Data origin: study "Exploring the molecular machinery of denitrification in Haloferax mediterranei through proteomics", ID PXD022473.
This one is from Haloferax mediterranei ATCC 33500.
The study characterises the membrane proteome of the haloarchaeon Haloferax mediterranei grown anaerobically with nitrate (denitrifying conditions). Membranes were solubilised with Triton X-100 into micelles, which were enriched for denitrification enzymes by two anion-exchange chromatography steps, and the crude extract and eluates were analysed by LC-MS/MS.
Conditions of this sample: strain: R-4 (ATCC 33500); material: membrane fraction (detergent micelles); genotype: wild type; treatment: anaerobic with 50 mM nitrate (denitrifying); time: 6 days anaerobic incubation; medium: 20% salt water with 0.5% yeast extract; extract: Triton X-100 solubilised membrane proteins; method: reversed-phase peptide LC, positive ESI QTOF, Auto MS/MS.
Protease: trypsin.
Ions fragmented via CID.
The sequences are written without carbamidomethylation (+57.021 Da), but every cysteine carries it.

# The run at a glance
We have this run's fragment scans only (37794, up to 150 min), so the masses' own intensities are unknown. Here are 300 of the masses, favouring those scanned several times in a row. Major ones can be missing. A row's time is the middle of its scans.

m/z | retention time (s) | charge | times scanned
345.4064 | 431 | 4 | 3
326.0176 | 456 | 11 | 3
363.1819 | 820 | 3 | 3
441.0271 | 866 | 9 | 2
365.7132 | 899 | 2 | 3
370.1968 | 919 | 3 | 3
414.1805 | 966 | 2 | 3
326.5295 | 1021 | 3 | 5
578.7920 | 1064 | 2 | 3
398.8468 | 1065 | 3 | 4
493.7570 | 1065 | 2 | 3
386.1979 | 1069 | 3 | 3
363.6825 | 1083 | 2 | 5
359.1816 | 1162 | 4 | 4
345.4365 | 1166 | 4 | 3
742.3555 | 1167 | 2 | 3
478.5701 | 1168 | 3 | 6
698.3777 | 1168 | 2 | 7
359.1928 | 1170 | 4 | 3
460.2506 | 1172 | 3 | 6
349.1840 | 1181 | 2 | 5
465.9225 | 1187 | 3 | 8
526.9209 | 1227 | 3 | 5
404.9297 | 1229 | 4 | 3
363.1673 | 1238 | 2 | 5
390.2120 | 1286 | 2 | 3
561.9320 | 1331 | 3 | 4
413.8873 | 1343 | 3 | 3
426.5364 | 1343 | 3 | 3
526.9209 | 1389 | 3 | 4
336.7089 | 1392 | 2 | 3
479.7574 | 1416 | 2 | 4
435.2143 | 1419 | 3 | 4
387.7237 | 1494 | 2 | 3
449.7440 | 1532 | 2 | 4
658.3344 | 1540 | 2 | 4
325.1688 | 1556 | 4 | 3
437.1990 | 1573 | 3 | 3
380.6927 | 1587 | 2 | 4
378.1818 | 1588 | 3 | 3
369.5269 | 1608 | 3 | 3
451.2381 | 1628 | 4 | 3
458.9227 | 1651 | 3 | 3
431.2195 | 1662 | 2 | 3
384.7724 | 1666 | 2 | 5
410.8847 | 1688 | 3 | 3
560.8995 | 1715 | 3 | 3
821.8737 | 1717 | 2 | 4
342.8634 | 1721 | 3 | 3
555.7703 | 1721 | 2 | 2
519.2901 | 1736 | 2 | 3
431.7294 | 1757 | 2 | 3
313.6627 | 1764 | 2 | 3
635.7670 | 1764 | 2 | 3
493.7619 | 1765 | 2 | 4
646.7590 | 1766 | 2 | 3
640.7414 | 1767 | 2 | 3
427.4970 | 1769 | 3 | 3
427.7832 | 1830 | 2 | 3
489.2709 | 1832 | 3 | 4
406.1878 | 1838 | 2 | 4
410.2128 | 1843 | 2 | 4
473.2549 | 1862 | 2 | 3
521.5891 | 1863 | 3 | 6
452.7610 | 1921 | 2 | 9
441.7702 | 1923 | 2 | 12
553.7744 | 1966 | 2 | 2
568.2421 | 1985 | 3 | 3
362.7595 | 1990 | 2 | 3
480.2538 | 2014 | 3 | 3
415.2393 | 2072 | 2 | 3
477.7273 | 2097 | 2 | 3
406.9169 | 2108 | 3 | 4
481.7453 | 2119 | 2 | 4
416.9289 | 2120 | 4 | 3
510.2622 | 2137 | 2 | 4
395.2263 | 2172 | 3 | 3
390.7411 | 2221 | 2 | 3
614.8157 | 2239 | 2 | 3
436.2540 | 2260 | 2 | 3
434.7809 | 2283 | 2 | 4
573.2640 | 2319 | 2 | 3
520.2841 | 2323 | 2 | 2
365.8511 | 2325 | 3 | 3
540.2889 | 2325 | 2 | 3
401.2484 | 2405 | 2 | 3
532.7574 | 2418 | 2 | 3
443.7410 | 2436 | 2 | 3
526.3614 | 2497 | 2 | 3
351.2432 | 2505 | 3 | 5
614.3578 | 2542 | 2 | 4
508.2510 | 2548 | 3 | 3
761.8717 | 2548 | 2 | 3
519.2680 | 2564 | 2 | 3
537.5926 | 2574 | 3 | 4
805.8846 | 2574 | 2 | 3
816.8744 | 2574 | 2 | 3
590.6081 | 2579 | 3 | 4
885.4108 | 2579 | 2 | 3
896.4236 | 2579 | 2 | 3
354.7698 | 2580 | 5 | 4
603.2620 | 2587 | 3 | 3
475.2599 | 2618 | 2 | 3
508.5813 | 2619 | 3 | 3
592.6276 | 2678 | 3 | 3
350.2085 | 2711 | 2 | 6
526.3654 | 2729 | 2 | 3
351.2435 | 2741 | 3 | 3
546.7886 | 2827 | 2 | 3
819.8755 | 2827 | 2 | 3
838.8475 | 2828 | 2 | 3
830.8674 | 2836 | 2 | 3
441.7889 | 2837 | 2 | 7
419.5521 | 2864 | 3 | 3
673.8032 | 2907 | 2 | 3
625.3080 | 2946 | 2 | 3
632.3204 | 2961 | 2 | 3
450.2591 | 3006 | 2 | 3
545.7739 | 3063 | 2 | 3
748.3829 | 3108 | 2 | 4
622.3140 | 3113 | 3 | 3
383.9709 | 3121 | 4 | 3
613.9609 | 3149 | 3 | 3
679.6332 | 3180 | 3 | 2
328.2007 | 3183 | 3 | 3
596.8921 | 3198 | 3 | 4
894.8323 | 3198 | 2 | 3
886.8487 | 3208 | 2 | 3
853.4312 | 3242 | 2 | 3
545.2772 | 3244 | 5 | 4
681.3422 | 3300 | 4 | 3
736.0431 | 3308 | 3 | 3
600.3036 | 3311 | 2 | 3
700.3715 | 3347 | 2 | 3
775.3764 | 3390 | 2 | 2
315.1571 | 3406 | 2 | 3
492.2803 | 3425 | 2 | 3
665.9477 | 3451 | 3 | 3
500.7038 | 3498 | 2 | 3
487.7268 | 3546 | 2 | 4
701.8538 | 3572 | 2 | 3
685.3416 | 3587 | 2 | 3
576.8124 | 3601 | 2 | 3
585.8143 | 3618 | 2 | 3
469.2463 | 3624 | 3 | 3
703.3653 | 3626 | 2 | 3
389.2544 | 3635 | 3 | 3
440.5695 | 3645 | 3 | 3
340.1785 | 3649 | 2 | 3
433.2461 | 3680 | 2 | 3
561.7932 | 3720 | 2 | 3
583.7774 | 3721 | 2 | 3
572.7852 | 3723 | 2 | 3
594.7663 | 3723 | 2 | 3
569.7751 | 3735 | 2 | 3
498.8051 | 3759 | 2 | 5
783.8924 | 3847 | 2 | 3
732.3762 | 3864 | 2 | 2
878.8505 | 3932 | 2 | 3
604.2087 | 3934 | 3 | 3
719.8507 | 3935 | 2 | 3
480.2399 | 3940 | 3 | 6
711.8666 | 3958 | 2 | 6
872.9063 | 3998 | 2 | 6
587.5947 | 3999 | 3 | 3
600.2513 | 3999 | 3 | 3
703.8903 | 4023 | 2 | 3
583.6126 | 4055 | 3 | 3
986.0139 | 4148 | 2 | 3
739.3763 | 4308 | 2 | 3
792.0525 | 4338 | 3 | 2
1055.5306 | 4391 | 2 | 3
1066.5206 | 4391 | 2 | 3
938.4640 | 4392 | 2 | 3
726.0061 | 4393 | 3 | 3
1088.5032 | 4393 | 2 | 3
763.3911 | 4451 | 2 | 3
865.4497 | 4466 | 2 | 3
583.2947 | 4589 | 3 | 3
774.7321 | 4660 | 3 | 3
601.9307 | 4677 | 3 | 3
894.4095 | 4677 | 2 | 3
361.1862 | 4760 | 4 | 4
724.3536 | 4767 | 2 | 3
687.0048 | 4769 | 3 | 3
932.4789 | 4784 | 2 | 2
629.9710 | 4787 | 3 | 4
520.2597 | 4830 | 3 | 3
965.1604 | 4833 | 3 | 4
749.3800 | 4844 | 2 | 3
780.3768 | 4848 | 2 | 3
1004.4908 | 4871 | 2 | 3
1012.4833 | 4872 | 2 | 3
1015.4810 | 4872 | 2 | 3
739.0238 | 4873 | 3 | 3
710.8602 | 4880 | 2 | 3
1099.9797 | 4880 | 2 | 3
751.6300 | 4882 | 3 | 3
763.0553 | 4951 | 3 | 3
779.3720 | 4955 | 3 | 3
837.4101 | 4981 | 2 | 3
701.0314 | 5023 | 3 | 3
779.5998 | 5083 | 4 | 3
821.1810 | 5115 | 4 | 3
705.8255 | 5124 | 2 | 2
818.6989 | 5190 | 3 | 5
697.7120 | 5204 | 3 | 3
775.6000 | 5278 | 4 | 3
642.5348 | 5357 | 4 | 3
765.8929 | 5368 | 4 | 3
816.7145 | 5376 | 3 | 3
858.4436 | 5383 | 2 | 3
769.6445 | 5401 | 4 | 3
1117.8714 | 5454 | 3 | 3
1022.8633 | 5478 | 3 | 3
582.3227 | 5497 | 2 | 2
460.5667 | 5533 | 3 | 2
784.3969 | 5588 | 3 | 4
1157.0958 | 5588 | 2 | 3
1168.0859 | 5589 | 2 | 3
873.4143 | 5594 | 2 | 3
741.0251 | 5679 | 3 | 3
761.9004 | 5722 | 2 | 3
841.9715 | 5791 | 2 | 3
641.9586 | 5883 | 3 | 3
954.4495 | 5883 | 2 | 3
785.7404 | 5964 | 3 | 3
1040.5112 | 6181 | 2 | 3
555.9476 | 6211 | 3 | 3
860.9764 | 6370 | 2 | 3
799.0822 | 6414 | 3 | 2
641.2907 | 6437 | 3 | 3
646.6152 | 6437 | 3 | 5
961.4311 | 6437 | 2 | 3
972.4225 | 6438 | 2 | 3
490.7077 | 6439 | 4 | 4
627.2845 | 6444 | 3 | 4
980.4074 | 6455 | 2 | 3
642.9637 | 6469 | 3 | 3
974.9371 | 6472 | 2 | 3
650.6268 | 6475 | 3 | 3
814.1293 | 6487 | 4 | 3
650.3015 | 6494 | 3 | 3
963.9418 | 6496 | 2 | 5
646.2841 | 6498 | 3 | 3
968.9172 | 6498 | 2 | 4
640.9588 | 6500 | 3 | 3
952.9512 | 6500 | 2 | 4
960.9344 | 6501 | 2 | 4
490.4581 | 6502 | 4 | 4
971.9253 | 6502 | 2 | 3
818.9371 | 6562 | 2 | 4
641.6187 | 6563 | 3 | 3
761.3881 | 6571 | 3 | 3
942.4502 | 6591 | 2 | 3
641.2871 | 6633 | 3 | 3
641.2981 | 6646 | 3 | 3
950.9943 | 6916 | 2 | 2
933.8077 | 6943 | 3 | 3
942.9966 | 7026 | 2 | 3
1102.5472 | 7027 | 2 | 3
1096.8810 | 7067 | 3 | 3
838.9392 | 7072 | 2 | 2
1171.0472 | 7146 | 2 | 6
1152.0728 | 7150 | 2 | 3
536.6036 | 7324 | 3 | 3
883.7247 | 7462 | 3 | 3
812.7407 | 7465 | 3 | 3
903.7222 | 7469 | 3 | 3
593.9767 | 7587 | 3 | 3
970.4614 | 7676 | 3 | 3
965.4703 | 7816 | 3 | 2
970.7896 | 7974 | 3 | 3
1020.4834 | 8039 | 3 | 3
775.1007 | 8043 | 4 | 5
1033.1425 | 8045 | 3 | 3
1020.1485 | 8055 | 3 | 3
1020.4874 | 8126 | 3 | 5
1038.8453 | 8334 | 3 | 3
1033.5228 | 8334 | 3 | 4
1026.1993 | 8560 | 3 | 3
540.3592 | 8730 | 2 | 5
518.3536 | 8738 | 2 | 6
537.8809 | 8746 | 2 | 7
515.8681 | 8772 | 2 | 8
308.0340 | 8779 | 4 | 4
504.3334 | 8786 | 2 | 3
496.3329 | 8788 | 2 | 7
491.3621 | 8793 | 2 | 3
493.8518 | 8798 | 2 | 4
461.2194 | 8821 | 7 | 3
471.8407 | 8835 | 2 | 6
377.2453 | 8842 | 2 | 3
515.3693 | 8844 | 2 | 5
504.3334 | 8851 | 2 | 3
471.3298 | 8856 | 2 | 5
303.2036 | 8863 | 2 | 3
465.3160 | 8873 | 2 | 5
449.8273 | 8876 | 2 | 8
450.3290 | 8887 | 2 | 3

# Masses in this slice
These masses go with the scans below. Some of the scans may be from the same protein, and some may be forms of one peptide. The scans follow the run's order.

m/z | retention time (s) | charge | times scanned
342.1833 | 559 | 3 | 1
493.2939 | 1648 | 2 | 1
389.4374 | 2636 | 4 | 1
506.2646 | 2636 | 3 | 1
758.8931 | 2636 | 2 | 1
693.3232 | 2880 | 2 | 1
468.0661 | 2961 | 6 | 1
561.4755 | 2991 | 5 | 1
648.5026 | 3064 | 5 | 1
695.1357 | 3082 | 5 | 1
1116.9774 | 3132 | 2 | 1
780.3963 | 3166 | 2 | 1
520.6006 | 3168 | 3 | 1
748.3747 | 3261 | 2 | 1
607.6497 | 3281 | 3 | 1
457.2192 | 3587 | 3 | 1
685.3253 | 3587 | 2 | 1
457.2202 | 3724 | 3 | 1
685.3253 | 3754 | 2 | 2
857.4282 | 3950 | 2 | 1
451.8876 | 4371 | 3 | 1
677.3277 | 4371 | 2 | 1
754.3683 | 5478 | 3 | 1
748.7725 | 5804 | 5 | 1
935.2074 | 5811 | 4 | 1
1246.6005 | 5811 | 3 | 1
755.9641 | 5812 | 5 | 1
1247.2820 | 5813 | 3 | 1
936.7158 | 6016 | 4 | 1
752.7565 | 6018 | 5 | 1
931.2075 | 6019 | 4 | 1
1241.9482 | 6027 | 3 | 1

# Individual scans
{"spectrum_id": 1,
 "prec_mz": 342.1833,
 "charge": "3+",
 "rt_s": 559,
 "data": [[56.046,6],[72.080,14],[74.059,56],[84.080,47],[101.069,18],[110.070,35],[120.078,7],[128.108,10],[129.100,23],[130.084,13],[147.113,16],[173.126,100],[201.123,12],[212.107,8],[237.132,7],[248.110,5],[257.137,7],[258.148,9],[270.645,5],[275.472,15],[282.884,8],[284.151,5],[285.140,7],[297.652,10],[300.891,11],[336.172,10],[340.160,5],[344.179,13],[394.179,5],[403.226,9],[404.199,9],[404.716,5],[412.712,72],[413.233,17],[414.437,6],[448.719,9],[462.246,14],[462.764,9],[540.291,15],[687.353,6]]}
Peak assignments: 173.126 -> a2; 412.712 -> y7++; 74.059 -> y1++; 84.080 -> immonium K-NH3; 110.070 -> immonium H; 129.100 -> y1-H2O; 101.069 -> immonium Q; 147.113 -> y1; 540.291 -> y5; 462.246 -> y8++; 72.080 -> immonium V; 130.084 -> y1-NH3; 344.179 -> y6++; 201.123 -> b2; 336.172 -> prec-H2O+++; 403.226 -> y4; 404.199 -> y7-NH3++; 258.148 -> y2-NH3; 237.132 -> int VH; 120.078 -> immonium F; 687.353 -> y6; 270.645 -> y5++; 394.179 -> int HGAQ
Interpretation: TVHFHGAQK
Match confidence: 99%

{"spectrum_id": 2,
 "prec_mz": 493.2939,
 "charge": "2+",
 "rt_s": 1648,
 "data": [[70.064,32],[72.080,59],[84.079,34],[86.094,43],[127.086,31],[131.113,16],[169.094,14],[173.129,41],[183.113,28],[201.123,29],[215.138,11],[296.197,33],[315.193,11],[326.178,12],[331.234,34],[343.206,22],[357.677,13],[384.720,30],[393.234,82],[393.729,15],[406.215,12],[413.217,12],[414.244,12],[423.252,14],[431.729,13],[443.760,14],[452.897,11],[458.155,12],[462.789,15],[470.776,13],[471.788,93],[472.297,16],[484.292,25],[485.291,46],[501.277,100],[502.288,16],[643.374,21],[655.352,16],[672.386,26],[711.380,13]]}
Peak assignments: 501.277 -> y5; 393.234 -> y7++; 72.080 -> immonium V; 86.094 -> immonium L/I; 173.129 -> a2; 296.197 -> b3-H2O; 70.064 -> immonium P; 384.720 -> y7-NH3++; 201.123 -> b2; 183.113 -> b2-H2O; 484.292 -> prec-H2O++; 343.206 -> y3; 643.374 -> b6; 655.352 -> y6-NH3; 443.760 -> y8++; 326.178 -> y3-NH3; 414.244 -> y4; 215.138 -> int TL
Interpretation: VTLK(carb)SAPAR
Match confidence: 90%

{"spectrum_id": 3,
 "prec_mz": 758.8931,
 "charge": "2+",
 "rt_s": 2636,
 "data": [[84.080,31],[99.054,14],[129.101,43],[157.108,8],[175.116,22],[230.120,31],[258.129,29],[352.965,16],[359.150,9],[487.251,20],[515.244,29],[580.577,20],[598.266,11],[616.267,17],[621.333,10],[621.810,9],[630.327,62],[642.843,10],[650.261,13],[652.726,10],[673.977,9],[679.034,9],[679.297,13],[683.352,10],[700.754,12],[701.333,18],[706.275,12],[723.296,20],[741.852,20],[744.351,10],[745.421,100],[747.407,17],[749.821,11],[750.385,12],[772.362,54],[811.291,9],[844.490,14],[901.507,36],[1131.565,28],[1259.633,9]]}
Peak assignments: 745.421 -> y7; 630.327 -> y12++; 772.362 -> b7; 901.507 -> y9; 84.080 -> immonium K-NH3; 1131.565 -> y11; 175.116 -> y1; 616.267 -> b5; 844.490 -> y8; 750.385 -> prec-NH3++; 598.266 -> b5-H2O; 621.333 -> y12-H2O++; 621.810 -> y12-NH3++; 157.108 -> y1-H2O
Interpretation: AWKDDGVPTTTGIR
Match confidence: 90%

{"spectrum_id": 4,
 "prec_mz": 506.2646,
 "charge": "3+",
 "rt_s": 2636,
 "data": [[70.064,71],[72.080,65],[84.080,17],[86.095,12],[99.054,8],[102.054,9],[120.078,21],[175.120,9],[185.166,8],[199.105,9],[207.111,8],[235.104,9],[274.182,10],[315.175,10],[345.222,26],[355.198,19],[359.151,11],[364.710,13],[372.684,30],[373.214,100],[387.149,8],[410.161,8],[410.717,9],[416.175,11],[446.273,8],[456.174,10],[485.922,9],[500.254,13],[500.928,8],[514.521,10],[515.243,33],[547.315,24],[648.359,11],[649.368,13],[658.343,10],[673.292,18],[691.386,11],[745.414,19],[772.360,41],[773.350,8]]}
The same neutral mass as scan 3, at another charge and at about the same time. The peaks in common include scan 3's b7, y1 and y7.
Peak assignments: 373.214 -> y7++; 70.064 -> immonium P; 72.080 -> immonium V; 772.360 -> b7; 345.222 -> y3; 547.315 -> y5; 355.198 -> int GVPT; 745.414 -> y7; 673.292 -> b6; 84.080 -> immonium K-NH3; 500.254 -> prec-H2O+++; 86.095 -> immonium L/I; 648.359 -> y6; 416.175 -> int KDDG; 175.120 -> y1; 199.105 -> int PT; 446.273 -> y4; 387.149 -> int DDGV
Interpretation: AWKDDGVPTTTGIR
Match confidence: 99%

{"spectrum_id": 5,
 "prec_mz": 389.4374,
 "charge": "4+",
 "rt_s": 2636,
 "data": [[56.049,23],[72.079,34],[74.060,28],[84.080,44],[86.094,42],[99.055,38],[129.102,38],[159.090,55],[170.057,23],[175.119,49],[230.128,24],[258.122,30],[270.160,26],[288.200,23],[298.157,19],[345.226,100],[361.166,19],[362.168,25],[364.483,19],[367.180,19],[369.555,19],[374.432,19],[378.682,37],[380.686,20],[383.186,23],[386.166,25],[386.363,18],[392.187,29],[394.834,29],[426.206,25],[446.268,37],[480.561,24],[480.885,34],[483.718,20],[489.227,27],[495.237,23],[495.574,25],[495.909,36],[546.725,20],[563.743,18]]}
Peak assignments: 345.226 -> y3; 159.090 -> immonium W; 175.119 -> y1; 84.080 -> immonium K-NH3; 86.094 -> immonium L/I; 446.268 -> y4; 495.909 -> y13+++ 2nd isotope; 72.079 -> immonium V; 258.122 -> b2; 74.060 -> immonium T; 495.574 -> y13+++ isotope; 230.128 -> a2; 495.237 -> y13+++; 288.200 -> y2; 546.725 -> b10-NH3++
Interpretation: AWKDDGVPTTTGIR with a calcium ion in place of two protons (+37.947 Da) (unlocalised)
Match confidence: 40%

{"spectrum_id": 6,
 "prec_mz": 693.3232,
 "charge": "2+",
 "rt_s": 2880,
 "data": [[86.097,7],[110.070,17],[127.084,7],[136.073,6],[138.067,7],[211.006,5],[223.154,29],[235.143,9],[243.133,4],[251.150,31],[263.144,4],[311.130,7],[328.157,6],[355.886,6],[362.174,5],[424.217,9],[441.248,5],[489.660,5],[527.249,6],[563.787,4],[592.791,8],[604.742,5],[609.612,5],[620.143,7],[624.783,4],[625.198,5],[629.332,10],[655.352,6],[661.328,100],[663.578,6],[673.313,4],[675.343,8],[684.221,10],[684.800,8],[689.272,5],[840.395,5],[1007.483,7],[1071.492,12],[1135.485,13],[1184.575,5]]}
Peak assignments: 251.150 -> b2; 223.154 -> a2; 110.070 -> immonium H; 1135.485 -> y9; 1071.492 -> y9-CH4SO; 684.800 -> prec-NH3++; 592.791 -> y10-CH4SO++; 86.097 -> immonium L/I; 655.352 -> y5; 1184.575 -> y10-CH4SO; 624.783 -> y10++
Interpretation: HIEM(ox)GM(ox)YGIFR
Match confidence: 90%

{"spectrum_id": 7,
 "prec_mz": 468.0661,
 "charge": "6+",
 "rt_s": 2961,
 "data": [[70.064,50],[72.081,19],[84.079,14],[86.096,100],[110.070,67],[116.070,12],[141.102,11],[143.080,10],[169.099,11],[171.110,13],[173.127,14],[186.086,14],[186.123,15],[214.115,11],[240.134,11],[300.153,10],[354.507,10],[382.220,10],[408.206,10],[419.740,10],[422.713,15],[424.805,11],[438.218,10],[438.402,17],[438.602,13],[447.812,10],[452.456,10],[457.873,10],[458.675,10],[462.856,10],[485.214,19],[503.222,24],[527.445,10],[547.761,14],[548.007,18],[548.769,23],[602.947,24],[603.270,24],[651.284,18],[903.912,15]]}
Peak assignments: 86.096 -> immonium L/I; 110.070 -> immonium H; 70.064 -> immonium P; 602.947 -> y14+++; 503.222 -> b4; 72.081 -> immonium V; 485.214 -> b4-H2O; 651.284 -> y9++; 903.912 -> y14++; 186.086 -> int AN
Interpretation: HTYTIPANVPGTHLYHCHYQTHR
Match confidence: 60%

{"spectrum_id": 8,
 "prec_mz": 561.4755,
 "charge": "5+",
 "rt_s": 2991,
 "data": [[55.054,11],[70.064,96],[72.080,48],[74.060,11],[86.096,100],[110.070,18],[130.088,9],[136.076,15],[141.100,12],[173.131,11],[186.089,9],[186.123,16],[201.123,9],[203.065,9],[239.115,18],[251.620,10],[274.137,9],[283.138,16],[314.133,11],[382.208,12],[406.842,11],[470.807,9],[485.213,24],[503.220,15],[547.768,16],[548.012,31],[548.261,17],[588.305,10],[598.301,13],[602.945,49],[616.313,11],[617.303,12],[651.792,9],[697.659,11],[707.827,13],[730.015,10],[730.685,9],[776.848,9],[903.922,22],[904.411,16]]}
Peak assignments: 86.096 -> immonium L/I; 70.064 -> immonium P; 602.945 -> y14+++; 72.080 -> immonium V; 485.213 -> b4-H2O; 903.922 -> y14++; 110.070 -> immonium H; 239.115 -> b2; 283.138 -> int PAN; 136.076 -> immonium Y; 503.220 -> b4; 598.301 -> b5-H2O; 707.827 -> y10++; 382.208 -> int PANV; 74.060 -> immonium T; 697.659 -> y17+++; 616.313 -> b5; 730.015 -> y18+++; 186.089 -> int AN
Interpretation: HTYTIPANVPGTHLYHCHYQTHR
Match confidence: 90%

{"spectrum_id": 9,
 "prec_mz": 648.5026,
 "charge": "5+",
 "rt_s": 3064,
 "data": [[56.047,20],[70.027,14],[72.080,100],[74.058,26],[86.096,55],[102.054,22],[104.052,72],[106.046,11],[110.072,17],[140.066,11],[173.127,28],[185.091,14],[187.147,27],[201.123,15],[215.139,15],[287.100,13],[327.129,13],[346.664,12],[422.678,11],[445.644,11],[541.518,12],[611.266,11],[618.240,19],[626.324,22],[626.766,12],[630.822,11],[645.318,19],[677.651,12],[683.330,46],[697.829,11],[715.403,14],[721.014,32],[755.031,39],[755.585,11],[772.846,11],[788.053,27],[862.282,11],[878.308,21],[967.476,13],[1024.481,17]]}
Peak assignments: 72.080 -> immonium V; 104.052 -> immonium M; 86.096 -> immonium L/I; 683.330 -> y18+++; 721.014 -> y19+++; 173.127 -> int VT-CO; 102.054 -> immonium E; 878.308 -> b8; 618.240 -> b6; 1024.481 -> y18++; 110.072 -> immonium H; 201.123 -> int VT; 215.139 -> int TL; 185.091 -> b2-H2O; 287.100 -> int GND
Interpretation: TTEGNDMEVTLDNTDGMRPHTVHFHGAQK
Match confidence: 60%

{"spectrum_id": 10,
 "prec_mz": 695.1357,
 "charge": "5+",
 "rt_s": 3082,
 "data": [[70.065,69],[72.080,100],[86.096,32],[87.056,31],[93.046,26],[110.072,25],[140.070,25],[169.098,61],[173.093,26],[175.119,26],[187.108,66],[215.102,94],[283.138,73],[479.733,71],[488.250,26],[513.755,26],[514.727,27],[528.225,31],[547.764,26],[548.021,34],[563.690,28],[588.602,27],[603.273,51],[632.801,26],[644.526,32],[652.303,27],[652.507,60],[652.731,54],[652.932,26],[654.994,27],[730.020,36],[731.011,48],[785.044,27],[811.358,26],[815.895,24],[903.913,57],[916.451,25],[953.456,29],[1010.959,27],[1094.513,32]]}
Peak assignments: 72.080 -> immonium V; 215.102 -> b2; 283.138 -> int PAN; 70.065 -> immonium P; 187.108 -> a2; 903.913 -> y14++; 730.020 -> y18+++; 1094.513 -> y18++; 86.096 -> immonium L/I; 87.056 -> immonium N; 953.456 -> y15++; 175.119 -> y1; 110.072 -> immonium H
Interpretation: VDPGEK(carb)HTYTIPANVPGTHLYHCHYQTHR
Match confidence: 35%

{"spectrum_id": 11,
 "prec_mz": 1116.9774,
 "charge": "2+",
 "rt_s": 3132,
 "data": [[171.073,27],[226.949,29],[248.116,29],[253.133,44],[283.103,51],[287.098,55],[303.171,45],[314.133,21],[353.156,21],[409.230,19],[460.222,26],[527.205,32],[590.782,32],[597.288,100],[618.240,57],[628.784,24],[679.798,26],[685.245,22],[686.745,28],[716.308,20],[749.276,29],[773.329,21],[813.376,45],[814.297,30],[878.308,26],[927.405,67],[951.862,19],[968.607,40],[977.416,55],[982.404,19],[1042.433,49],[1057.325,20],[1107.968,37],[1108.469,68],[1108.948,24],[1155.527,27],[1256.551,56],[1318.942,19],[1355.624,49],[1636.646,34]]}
Peak assignments: 597.288 -> y5; 1108.469 -> prec-NH3++; 927.405 -> y8; 618.240 -> b6; 1256.551 -> y11; 287.098 -> int GND; 1355.624 -> y12; 1042.433 -> y9; 813.376 -> y7; 253.133 -> y2; 1107.968 -> prec-H2O++; 1636.646 -> b15; 749.276 -> b7; 1155.527 -> y10; 878.308 -> b8; 628.784 -> y11++; 314.133 -> b3-H2O; 409.230 -> y3; 982.404 -> b18-NH3++
Interpretation: TTEGNDMEVTLDNTDGMRPH
Match confidence: 99%

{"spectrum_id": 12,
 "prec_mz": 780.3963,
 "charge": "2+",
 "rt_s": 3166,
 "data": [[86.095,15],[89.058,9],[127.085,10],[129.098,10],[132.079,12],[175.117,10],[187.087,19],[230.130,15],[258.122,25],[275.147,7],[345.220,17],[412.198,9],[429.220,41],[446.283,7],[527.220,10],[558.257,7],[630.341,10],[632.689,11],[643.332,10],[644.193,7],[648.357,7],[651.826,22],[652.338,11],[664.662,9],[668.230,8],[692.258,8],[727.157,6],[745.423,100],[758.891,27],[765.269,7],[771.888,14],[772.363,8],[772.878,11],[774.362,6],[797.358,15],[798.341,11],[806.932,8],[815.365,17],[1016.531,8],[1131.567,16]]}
Relative to scan 4, the neutral mass is about 43.01 Da heavier. Shared peaks include scan 4's y1, y3, y6 and y7. Moved by the same mass: scan 4's b7 to 815.365.
Peak assignments: 745.423 -> y7; 429.220 -> b3; 258.122 -> b2; 651.826 -> y12++; 345.220 -> y3; 815.365 -> b7; 1131.567 -> y11; 230.130 -> a2; 86.095 -> immonium L/I; 797.358 -> b7-H2O; 771.888 -> prec-NH3++; 798.341 -> b7-NH3; 175.117 -> y1; 643.332 -> y12-NH3++; 630.341 -> y6-H2O; 527.220 -> b4-NH3; 412.198 -> b3-NH3; 1016.531 -> y10; 648.357 -> y6
Interpretation: AWK(carb)DDGVPTTTGIR
Match confidence: 85%

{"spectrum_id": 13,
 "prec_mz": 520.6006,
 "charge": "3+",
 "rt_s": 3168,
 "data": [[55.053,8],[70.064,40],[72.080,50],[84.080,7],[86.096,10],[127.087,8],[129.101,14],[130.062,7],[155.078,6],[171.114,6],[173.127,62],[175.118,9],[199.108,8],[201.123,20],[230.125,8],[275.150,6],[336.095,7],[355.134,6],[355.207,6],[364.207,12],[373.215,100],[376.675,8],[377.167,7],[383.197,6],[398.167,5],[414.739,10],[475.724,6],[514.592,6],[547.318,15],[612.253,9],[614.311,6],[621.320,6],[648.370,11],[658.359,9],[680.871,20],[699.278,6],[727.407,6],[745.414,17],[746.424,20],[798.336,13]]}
Peak assignments: 373.215 -> y7++; 72.080 -> immonium V; 70.064 -> immonium P; 745.414 -> y7; 547.318 -> y5; 798.336 -> b7-NH3; 364.207 -> y7-H2O++; 648.370 -> y6; 86.096 -> immonium L/I; 175.118 -> y1; 230.125 -> a2; 199.108 -> int PT; 699.278 -> b6-NH3; 514.592 -> prec-H2O+++; 727.407 -> y7-H2O
Interpretation: AWK(carb)DDGVPTTTGIR
Match confidence: 25%
Lower-ranked matches: (carb)-AWKDDGVPTTTGIR 10%
The site of the modification is ambiguous.

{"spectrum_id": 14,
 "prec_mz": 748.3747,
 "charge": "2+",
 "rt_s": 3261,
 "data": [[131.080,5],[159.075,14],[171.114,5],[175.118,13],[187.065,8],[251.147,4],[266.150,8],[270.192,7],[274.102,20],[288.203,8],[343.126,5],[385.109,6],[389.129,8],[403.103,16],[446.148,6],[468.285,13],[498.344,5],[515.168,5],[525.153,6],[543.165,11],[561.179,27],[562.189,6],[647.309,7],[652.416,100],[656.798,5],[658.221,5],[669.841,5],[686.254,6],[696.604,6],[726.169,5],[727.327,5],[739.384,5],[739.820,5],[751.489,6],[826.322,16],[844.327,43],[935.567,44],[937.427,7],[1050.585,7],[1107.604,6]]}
Peak assignments: 652.416 -> y6; 935.567 -> y9; 844.327 -> b9; 561.179 -> b6; 274.102 -> b3; 826.322 -> b9-H2O; 159.075 -> b2; 468.285 -> y9++; 175.118 -> y1; 543.165 -> b6-H2O; 288.203 -> y2; 389.129 -> b4; 1050.585 -> y10; 270.192 -> y2-H2O; 446.148 -> b5; 751.489 -> y7; 1107.604 -> y11; 498.344 -> y4; 131.080 -> a2; 658.221 -> b7
Interpretation: SADDGDPSVPGPILR
Match confidence: 99%

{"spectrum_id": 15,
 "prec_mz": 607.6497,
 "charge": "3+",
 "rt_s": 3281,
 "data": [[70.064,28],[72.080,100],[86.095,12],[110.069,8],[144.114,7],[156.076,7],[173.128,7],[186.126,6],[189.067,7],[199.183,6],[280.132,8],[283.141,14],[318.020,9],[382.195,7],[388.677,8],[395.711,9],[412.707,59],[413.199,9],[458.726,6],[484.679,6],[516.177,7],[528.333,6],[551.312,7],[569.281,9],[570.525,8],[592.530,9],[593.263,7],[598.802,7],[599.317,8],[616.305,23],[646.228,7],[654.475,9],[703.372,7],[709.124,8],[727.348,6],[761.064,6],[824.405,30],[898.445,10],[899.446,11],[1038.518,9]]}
Peak assignments: 72.080 -> immonium V; 412.707 -> y7++; 824.405 -> y7; 70.064 -> immonium P; 616.305 -> b5; 283.141 -> int PAN; 86.095 -> immonium L/I; 899.446 -> b8 isotope; 898.445 -> b8; 569.281 -> y4; 110.069 -> immonium H; 156.076 -> y1; 727.348 -> y6
Interpretation: HTYTIPANVPGTHLYH
Match confidence: 60%

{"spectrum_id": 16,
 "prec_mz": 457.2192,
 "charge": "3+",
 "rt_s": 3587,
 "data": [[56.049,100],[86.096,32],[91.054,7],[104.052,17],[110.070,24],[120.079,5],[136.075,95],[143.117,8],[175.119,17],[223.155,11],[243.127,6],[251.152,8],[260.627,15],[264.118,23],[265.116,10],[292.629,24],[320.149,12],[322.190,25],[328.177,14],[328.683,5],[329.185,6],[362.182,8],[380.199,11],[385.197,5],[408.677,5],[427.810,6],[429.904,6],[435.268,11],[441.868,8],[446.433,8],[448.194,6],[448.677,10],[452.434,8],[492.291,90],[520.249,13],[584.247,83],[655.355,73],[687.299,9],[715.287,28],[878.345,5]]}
Peak assignments: 136.075 -> immonium Y; 492.291 -> y4; 584.247 -> b5; 655.355 -> y5; 86.096 -> immonium L/I; 715.287 -> b6; 322.190 -> y2; 292.629 -> b5++; 110.070 -> immonium H; 264.118 -> b4++; 175.119 -> y1; 104.052 -> immonium M; 328.177 -> y5++; 520.249 -> b5-CH4SO; 223.155 -> a2; 380.199 -> b3; 435.268 -> y3; 251.152 -> b2; 362.182 -> b3-H2O; 120.079 -> immonium F; 878.345 -> b7
Interpretation: HIEM(ox)GMYGIFR
Match confidence: 99%

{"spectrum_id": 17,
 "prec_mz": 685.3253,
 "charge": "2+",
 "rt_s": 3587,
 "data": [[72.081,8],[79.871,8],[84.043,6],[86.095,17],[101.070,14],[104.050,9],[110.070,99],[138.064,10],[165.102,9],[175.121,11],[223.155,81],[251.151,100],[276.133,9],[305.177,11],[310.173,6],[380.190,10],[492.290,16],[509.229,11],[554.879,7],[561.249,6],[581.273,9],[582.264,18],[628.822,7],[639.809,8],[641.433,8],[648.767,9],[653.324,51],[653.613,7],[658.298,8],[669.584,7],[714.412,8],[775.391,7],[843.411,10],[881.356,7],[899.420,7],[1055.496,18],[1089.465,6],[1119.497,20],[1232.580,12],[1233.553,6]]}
The same neutral mass as scan 16, at another charge and at about the same time. Recurring here: that scan's b2, b3, y1 and y4.
Peak assignments: 251.151 -> b2; 110.070 -> immonium H; 223.155 -> a2; 653.324 -> prec-CH4SO++; 1119.497 -> y9; 1055.496 -> y9-CH4SO; 86.095 -> immonium L/I; 492.290 -> y4; 1232.580 -> y10; 175.121 -> y1; 380.190 -> b3; 843.411 -> y7; 104.050 -> immonium M; 84.043 -> immonium E-H2O
Interpretation: HIEM(ox)GMYGIFR
Match confidence: 95%

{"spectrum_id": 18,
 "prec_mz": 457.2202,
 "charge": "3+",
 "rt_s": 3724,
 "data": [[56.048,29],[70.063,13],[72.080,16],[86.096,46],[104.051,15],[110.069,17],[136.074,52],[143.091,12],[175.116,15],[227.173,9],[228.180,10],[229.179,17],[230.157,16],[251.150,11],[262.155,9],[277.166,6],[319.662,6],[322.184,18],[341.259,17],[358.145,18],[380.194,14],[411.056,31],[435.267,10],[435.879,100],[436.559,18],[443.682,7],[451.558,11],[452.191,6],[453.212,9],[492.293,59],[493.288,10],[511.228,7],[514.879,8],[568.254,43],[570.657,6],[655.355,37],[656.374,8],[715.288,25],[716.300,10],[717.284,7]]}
Same neutral mass as scan 17, at another charge, but 2 min later. A modification may sit on another residue here, which would move the fragments between the two sites. The peaks in common include scan 17's b2, b3, y1 and y4.
Peak assignments: 492.293 -> y4; 136.074 -> immonium Y; 86.096 -> immonium L/I; 568.254 -> b5; 655.355 -> y5; 715.288 -> b6; 322.184 -> y2; 358.145 -> b6++; 110.069 -> immonium H; 104.051 -> immonium M; 175.116 -> y1; 380.194 -> b3; 251.150 -> b2; 435.267 -> y3; 511.228 -> b4
Interpretation: HIEMGM(ox)YGIFR
Match confidence: 98%

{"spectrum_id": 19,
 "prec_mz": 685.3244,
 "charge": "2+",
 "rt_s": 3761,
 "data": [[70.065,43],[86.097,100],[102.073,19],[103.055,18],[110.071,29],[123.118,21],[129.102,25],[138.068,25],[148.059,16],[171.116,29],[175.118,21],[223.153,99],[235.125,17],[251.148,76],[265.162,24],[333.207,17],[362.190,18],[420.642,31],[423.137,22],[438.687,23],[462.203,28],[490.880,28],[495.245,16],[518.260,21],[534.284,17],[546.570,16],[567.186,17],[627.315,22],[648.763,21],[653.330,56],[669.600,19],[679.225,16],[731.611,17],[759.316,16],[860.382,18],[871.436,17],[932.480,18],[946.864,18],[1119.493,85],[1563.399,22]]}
Peak assignments: 86.097 -> immonium L/I; 223.153 -> a2; 1119.493 -> y9; 251.148 -> b2; 110.071 -> immonium H; 175.118 -> y1
Interpretation: HIEM(ox)GMYGIFR
Match confidence: 40%
Lower-ranked matches: HIEMGM(ox)YGIFR 20%
The site of the modification is ambiguous.

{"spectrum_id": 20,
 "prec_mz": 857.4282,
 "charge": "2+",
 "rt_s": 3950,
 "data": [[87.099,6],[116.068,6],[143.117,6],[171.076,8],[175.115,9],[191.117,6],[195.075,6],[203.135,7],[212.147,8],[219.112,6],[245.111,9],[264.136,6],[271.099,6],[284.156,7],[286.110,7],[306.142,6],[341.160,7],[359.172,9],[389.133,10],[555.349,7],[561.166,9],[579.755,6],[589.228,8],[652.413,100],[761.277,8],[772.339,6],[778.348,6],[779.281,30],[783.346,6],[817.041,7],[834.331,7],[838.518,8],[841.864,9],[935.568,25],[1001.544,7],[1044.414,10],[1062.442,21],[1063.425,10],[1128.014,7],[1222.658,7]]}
Compared with scan 14, the neutral mass is about 218.11 Da heavier. Shared peaks include scan 14's y6 and y9. Moved by the same mass: that scan's b6 to 779.281 (b8 here), b9 to 1062.442 (b11 here).
Peak assignments: 652.413 -> y6; 779.281 -> b8; 935.568 -> y9; 1062.442 -> b11; 1044.414 -> b11-H2O; 389.133 -> int SADD; 359.172 -> b4-H2O; 838.518 -> y8; 761.277 -> b8-H2O; 589.228 -> b6-H2O; 1222.658 -> y12; 219.112 -> b2; 306.142 -> b3; 191.117 -> a2
Interpretation: AFSADDGDPSVPGPILR
Match confidence: 90%

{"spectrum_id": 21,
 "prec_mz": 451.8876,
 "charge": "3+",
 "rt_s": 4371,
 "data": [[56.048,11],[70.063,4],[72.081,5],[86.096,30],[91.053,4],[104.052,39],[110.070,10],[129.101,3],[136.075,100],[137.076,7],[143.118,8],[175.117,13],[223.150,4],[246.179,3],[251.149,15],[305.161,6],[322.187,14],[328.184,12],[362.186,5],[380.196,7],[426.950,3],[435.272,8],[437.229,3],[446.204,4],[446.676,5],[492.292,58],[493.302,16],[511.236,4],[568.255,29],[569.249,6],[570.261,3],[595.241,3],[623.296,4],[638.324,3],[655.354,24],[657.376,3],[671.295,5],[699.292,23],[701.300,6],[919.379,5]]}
Against scan 16, this peptide measures about 15.99 Da lighter. Shared peaks include scan 16's b2, b3, y1, y2, y3, y4, y5 and y5++. Moved by the same mass: that scan's b5 to 568.255, b6 to 699.292.
Peak assignments: 136.075 -> immonium Y; 492.292 -> y4; 104.052 -> immonium M; 86.096 -> immonium L/I; 568.255 -> b5; 655.354 -> y5; 699.292 -> b6; 251.149 -> b2; 322.187 -> y2; 175.117 -> y1; 328.184 -> y5++; 110.070 -> immonium H; 435.272 -> y3; 380.196 -> b3; 305.161 -> y2-NH3; 671.295 -> a6; 362.186 -> b3-H2O; 919.379 -> b8; 511.236 -> b4; 446.204 -> prec-NH3+++; 638.324 -> y5-NH3
Interpretation: HIEMGMYGIFR
Match confidence: 99%

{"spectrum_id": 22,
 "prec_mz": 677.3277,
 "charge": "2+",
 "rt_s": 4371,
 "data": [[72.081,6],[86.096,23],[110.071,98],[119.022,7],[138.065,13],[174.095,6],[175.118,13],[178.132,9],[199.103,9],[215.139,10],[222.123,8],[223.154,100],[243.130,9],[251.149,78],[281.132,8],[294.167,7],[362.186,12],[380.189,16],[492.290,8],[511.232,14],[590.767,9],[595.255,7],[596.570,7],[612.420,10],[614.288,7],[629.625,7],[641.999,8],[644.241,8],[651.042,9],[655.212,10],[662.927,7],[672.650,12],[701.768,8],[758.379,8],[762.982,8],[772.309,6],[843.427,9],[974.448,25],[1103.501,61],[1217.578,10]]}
The same neutral mass as scan 21, in a different charge state and at about the same time. Shared peaks include scan 21's b2, b3, b4, y1 and y4.
Peak assignments: 223.154 -> a2; 110.071 -> immonium H; 251.149 -> b2; 1103.501 -> y9; 974.448 -> y8; 86.096 -> immonium L/I; 380.189 -> b3; 511.232 -> b4; 175.118 -> y1; 362.186 -> b3-H2O; 843.427 -> y7; 492.290 -> y4
Interpretation: HIEMGMYGIFR
Match confidence: 99%

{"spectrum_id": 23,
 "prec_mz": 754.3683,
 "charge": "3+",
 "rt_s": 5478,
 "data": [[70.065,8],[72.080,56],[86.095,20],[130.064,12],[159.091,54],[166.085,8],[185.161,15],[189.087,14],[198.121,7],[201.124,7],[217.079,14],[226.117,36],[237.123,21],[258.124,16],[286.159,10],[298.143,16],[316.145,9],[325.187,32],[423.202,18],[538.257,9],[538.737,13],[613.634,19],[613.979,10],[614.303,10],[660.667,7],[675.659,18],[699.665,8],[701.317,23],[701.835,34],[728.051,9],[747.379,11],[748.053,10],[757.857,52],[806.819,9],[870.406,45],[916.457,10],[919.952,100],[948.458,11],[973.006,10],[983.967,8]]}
Peak assignments: 919.952 -> b18++; 72.080 -> immonium V; 159.091 -> immonium W; 757.857 -> b15++; 870.406 -> b17++; 226.117 -> int PQ; 325.187 -> int PQV; 701.317 -> b14++; 237.123 -> y2; 86.095 -> immonium L/I; 423.202 -> y3; 258.124 -> int WA; 538.737 -> b11++; 747.379 -> y6; 70.065 -> immonium P; 166.085 -> y1
Interpretation: HAVHPGESM(ox)GGPVELPQVWAF
Match confidence: 85%

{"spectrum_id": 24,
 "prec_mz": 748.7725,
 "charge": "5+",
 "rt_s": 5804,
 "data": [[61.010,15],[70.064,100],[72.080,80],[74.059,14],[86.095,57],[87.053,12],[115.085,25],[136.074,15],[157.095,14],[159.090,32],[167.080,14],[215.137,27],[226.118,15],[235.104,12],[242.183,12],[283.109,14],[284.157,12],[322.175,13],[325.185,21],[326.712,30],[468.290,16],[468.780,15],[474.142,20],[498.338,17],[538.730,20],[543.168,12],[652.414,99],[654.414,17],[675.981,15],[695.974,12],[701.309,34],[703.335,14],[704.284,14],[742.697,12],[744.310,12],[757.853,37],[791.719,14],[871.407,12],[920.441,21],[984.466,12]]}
Peak assignments: 70.064 -> immonium P; 652.414 -> y6; 72.080 -> immonium V; 86.095 -> immonium L/I; 757.853 -> b15++; 701.309 -> b14++; 159.090 -> immonium W; 326.712 -> y6++; 325.185 -> int PQV; 538.730 -> b11++; 498.338 -> y4; 468.290 -> y9++; 226.118 -> int PQ; 284.157 -> int PSV
Interpretation: HAVHPGESM(ox)GGPVELPQVWAFSADDGDPSVPGPILR selected as M+2
Match confidence: 50%

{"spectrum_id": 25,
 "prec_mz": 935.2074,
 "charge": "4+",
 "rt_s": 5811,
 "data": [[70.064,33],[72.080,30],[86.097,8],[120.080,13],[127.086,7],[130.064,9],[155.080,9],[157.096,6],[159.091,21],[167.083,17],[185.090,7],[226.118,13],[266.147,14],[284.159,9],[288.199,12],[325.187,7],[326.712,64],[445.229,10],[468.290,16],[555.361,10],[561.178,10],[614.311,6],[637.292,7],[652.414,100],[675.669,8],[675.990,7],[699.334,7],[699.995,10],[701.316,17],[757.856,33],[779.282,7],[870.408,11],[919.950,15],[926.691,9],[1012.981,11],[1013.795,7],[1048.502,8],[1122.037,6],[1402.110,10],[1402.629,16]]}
Relative to scan 23, this peptide measures about 1476.72 Da heavier. The peaks in common include that scan's b14++, b15++, b17++ and b18++.
Peak assignments: 652.414 -> y6; 326.712 -> y6++; 70.064 -> immonium P; 757.856 -> b15++; 72.080 -> immonium V; 159.091 -> immonium W; 701.316 -> b14++; 167.083 -> int PS-H2O; 468.290 -> y9++; 919.950 -> b18++; 266.147 -> int PSV-H2O; 226.118 -> int PQ; 120.080 -> immonium F; 288.199 -> y2; 1012.981 -> b19++; 870.408 -> b17++; 555.361 -> y5; 445.229 -> b4; 1402.110 -> b27++; 284.159 -> int PSV; 155.080 -> int PG; 86.097 -> immonium L/I; 675.669 -> b19+++; 1048.502 -> b20++; 699.334 -> b20+++; 185.090 -> int PS; 325.187 -> int PQV; 127.086 -> int PG-CO; 1122.037 -> b21++; 157.096 -> int PS-CO
Interpretation: HAVHPGESM(ox)GGPVELPQVWAFSADDGDPSVPGPILR
Match confidence: 85%

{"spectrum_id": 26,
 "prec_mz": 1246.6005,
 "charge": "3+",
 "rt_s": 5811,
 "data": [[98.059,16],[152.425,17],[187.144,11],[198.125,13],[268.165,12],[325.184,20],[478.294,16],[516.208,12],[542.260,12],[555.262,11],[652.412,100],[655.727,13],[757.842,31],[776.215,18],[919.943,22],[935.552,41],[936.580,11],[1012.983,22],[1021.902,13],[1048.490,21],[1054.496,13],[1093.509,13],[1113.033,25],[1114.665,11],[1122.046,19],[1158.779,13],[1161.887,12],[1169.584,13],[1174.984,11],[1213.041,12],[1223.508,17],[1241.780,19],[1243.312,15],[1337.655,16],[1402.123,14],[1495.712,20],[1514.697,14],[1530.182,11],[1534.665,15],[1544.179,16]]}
Same neutral mass as scan 25, in a different charge state and at about the same time. The peaks in common include that scan's b15++, b18++, b19++, b20++, b21++, b27++ and y6.
Peak assignments: 652.412 -> y6; 935.552 -> y9; 757.842 -> b15++; 1113.033 -> b21-H2O++; 1012.983 -> b19++; 919.943 -> b18++; 1048.490 -> b20++; 325.184 -> int PQV; 1495.712 -> y15; 1122.046 -> b21++; 1337.655 -> y13; 1534.665 -> b30-H2O++; 1514.697 -> b15; 1402.123 -> b27++; 268.165 -> int GPI
Interpretation: HAVHPGESM(ox)GGPVELPQVWAFSADDGDPSVPGPILR
Match confidence: 60%

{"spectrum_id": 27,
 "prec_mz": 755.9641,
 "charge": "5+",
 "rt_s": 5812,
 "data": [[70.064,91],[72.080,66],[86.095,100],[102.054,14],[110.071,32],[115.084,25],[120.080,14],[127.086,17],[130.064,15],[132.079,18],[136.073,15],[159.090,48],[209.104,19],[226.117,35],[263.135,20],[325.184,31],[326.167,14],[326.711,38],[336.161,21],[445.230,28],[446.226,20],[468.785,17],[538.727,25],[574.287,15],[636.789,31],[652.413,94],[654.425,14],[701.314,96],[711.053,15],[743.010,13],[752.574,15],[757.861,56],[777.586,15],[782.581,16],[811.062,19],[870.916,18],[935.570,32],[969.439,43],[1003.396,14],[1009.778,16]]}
Peak assignments: 86.095 -> immonium L/I; 701.314 -> b14++; 652.413 -> y6; 70.064 -> immonium P; 72.080 -> immonium V; 757.861 -> b15++; 159.090 -> immonium W; 969.439 -> y18++; 326.711 -> y6++; 226.117 -> int PQ; 110.071 -> immonium H; 935.570 -> y9; 636.789 -> b13++; 445.230 -> b4; 538.727 -> b11++; 209.104 -> b2; 102.054 -> immonium E; 120.080 -> immonium F
Interpretation: HAVHPGESM(ox)GGPVELPQVWAFSADDGDPSVPGPILR with a potassium ion in place of a proton (+37.956 Da); the site is not settled
Match confidence: 40%

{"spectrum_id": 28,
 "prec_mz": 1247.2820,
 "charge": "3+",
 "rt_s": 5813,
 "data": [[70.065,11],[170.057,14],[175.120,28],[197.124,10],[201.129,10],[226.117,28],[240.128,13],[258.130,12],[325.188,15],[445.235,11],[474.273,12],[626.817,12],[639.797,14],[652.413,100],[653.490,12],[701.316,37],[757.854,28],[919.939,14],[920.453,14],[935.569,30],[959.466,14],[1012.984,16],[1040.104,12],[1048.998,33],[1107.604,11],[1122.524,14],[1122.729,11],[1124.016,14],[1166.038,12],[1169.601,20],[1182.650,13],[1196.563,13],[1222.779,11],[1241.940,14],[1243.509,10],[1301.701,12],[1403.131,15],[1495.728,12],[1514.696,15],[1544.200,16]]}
Peak assignments: 652.413 -> y6; 701.316 -> b14++; 935.569 -> y9; 757.854 -> b15++; 175.120 -> y1; 226.117 -> int PQ; 1012.984 -> b19++; 1514.696 -> b15; 325.188 -> int PQV; 919.939 -> b18++; 1495.728 -> y15; 70.065 -> immonium P; 445.235 -> b4; 1107.604 -> y11
Interpretation: HAVHPGESM(ox)GGPVELPQVWAFSADDGDPSVPGPILR selected as M+2
Match confidence: 80%

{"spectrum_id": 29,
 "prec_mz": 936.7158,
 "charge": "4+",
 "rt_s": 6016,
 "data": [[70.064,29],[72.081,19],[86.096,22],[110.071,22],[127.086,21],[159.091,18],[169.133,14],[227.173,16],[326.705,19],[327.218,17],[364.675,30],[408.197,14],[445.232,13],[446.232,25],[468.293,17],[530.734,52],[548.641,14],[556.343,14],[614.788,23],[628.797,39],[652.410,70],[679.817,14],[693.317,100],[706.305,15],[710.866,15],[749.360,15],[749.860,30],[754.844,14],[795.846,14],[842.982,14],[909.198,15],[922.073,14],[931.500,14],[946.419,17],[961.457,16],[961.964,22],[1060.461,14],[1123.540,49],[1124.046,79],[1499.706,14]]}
Peak assignments: 693.317 -> b14++; 1124.046 -> y21++ isotope; 652.410 -> y6; 530.734 -> b11++; 1123.540 -> y21++; 628.797 -> b13++; 364.675 -> b7++; 749.860 -> b15++; 70.064 -> immonium P; 86.096 -> immonium L/I; 110.071 -> immonium H; 961.964 -> y18++ isotope; 72.081 -> immonium V; 326.705 -> y6++; 159.091 -> immonium W; 468.293 -> y9++; 946.419 -> b9; 961.457 -> y18++; 227.173 -> int IL; 1060.461 -> b11; 1499.706 -> y15-H2O; 408.197 -> b8++; 445.232 -> b4
Interpretation: HAVHPGESMGGPVELPQVWAFSADDGDPSVPGPILR, carrying a sodium ion in place of a proton (+21.982 Da) at an undetermined site
Match confidence: 40%

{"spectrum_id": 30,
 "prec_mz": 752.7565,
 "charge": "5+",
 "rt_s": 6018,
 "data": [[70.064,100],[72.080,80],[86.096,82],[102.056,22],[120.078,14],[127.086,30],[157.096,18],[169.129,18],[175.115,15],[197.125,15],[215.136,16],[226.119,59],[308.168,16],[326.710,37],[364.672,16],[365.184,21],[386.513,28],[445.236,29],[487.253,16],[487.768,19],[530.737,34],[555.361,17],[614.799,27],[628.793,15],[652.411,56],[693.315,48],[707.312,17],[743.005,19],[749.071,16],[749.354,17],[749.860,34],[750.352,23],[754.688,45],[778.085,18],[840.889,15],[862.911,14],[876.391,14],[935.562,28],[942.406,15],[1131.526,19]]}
Peak assignments: 70.064 -> immonium P; 86.096 -> immonium L/I; 72.080 -> immonium V; 226.119 -> int PQ; 652.411 -> y6; 693.315 -> b14++; 326.710 -> y6++; 530.737 -> b11++; 749.860 -> b15++; 445.236 -> b4; 386.513 -> b12+++; 935.562 -> y9; 102.056 -> immonium E; 1131.526 -> y21++; 749.354 -> prec-NH3^5; 555.361 -> y5; 308.168 -> b3; 364.672 -> b7++; 628.793 -> b13++; 942.406 -> b27+++; 840.889 -> y16++; 120.078 -> immonium F; 876.391 -> y17++
Interpretation: HAVHPGESMGGPVELPQVWAFSADDGDPSVPGPILR, carrying a calcium ion in place of two protons (+37.947 Da) at an undetermined site
Match confidence: 40%

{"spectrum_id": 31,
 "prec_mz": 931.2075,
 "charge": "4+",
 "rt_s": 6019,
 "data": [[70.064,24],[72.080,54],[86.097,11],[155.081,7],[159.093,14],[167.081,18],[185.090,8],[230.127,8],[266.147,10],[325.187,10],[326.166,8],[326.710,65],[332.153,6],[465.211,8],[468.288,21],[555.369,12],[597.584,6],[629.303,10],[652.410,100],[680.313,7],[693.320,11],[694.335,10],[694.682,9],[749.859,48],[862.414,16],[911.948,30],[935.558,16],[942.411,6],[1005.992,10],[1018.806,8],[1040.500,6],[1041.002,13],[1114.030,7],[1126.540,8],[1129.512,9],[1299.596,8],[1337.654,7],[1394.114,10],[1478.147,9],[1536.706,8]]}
Against scan 25, this peptide measures about 16.00 Da lighter. Recurring here: that scan's y5, y6, y6++ and y9++. Moved by the same mass, divided by the ion's charge: scan 25's b14++ to 693.320, b15++ to 749.859, b17++ to 862.414, b18++ to 911.948, b20++ to 1040.500.
Peak assignments: 652.410 -> y6; 326.710 -> y6++; 72.080 -> immonium V; 749.859 -> b15++; 911.948 -> b18++; 70.064 -> immonium P; 468.288 -> y9++; 167.081 -> int PS-H2O; 862.414 -> b17++; 935.558 -> y9; 159.093 -> immonium W; 1041.002 -> b20++ isotope; 555.369 -> y5; 86.097 -> immonium L/I; 693.320 -> b14++; 325.187 -> int PQV; 1394.114 -> b27++; 185.090 -> int PS; 1299.596 -> b25-NH3++; 1114.030 -> b21++; 1337.654 -> y13; 155.081 -> int PG; 1040.500 -> b20++
Interpretation: HAVHPGESMGGPVELPQVWAFSADDGDPSVPGPILR
Match confidence: 90%

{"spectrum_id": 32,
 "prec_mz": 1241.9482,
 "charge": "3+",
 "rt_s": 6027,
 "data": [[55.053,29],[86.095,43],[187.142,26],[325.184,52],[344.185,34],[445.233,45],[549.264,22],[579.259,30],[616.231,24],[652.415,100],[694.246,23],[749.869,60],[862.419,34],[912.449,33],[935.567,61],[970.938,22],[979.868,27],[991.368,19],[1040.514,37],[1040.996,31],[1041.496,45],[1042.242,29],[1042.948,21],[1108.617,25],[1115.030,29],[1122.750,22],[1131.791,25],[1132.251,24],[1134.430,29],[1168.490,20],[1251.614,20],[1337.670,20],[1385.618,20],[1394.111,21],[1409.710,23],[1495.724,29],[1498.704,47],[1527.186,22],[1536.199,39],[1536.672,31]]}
Peak assignments: 652.415 -> y6; 935.567 -> y9; 749.869 -> b15++; 1498.704 -> b15; 445.233 -> b4; 86.095 -> immonium L/I; 1040.514 -> b20++; 862.419 -> b17++; 579.259 -> b12++; 1495.724 -> y15; 1527.186 -> b30-NH3++; 1394.111 -> b27++; 1385.618 -> b14; 1337.670 -> y13
Interpretation: HAVHPGESMGGPVELPQVWAFSADDGDPSVPGPILR selected as M+2
Match confidence: 90%

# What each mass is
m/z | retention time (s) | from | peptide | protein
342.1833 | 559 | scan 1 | TVHFHGAQK | aniA
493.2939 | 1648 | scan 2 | VTLK(carb)SAPAR | aniA
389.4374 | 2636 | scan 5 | AWKDDGVPTTTGIR with a calcium ion in place of two protons (+37.947 Da) (unlocalised) (only a guess) | aniA, if the peptide is right
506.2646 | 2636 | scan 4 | AWKDDGVPTTTGIR | aniA
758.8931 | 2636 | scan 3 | AWKDDGVPTTTGIR | aniA
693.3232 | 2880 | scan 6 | HIEM(ox)GM(ox)YGIFR | aniA
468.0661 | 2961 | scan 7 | HTYTIPANVPGTHLYHCHYQTHR (uncertain) | aniA, if the peptide is right
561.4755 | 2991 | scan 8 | HTYTIPANVPGTHLYHCHYQTHR | aniA
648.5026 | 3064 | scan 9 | TTEGNDMEVTLDNTDGMRPHTVHFHGAQK (uncertain) | aniA, if the peptide is right
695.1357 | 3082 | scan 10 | VDPGEK(carb)HTYTIPANVPGTHLYHCHYQTHR (only a guess) | aniA, if the peptide is right
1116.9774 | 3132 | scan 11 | TTEGNDMEVTLDNTDGMRPH | aniA
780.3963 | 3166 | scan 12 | AWK(carb)DDGVPTTTGIR | aniA
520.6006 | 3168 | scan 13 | AWK(carb)DDGVPTTTGIR (only a guess) | aniA, if the peptide is right
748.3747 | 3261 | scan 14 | SADDGDPSVPGPILR | aniA
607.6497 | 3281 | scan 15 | HTYTIPANVPGTHLYH (uncertain) | aniA, if the peptide is right
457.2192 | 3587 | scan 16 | HIEM(ox)GMYGIFR | aniA
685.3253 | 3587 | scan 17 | HIEM(ox)GMYGIFR | aniA
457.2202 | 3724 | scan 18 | HIEMGM(ox)YGIFR | aniA
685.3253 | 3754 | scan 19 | HIEM(ox)GMYGIFR (only a guess) | aniA, if the peptide is right
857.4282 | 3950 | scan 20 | AFSADDGDPSVPGPILR | aniA
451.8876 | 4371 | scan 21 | HIEMGMYGIFR | aniA
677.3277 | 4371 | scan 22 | HIEMGMYGIFR | aniA
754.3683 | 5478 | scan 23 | HAVHPGESM(ox)GGPVELPQVWAF | aniA
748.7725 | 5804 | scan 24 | HAVHPGESM(ox)GGPVELPQVWAFSADDGDPSVPGPILR selected as M+2 (uncertain) | aniA, if the peptide is right
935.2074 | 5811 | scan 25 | HAVHPGESM(ox)GGPVELPQVWAFSADDGDPSVPGPILR | aniA
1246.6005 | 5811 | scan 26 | HAVHPGESM(ox)GGPVELPQVWAFSADDGDPSVPGPILR (uncertain) | aniA, if the peptide is right
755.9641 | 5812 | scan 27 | HAVHPGESM(ox)GGPVELPQVWAFSADDGDPSVPGPILR with a potassium ion in place of a proton (+37.956 Da); the site is not settled (only a guess) | aniA, if the peptide is right
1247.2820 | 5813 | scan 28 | HAVHPGESM(ox)GGPVELPQVWAFSADDGDPSVPGPILR selected as M+2 (uncertain) | aniA, if the peptide is right
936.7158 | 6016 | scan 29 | HAVHPGESMGGPVELPQVWAFSADDGDPSVPGPILR with a sodium ion in place of a proton (+21.982 Da) (unlocalised) (only a guess) | aniA, if the peptide is right
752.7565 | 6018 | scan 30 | HAVHPGESMGGPVELPQVWAFSADDGDPSVPGPILR with a calcium ion in place of two protons (+37.947 Da) (unlocalised) (only a guess) | aniA, if the peptide is right
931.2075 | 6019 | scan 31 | HAVHPGESMGGPVELPQVWAFSADDGDPSVPGPILR | aniA
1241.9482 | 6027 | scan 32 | HAVHPGESMGGPVELPQVWAFSADDGDPSVPGPILR selected as M+2 | aniA

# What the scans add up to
- Scans 1, 2, 3, 4, 6, 8, 11, 12, 14, 16, 17, 18, 20, 21, 22, 23, 25, 31 and 32: 10 peptides of Membrane protein (aniA, I3R6M2). These scans cover residues 77-164 and 171-204 of its 386 residues. Scans 5, 7, 9, 10, 13, 15, 19, 24, 26, 27, 28, 29 and 30 may belong here too.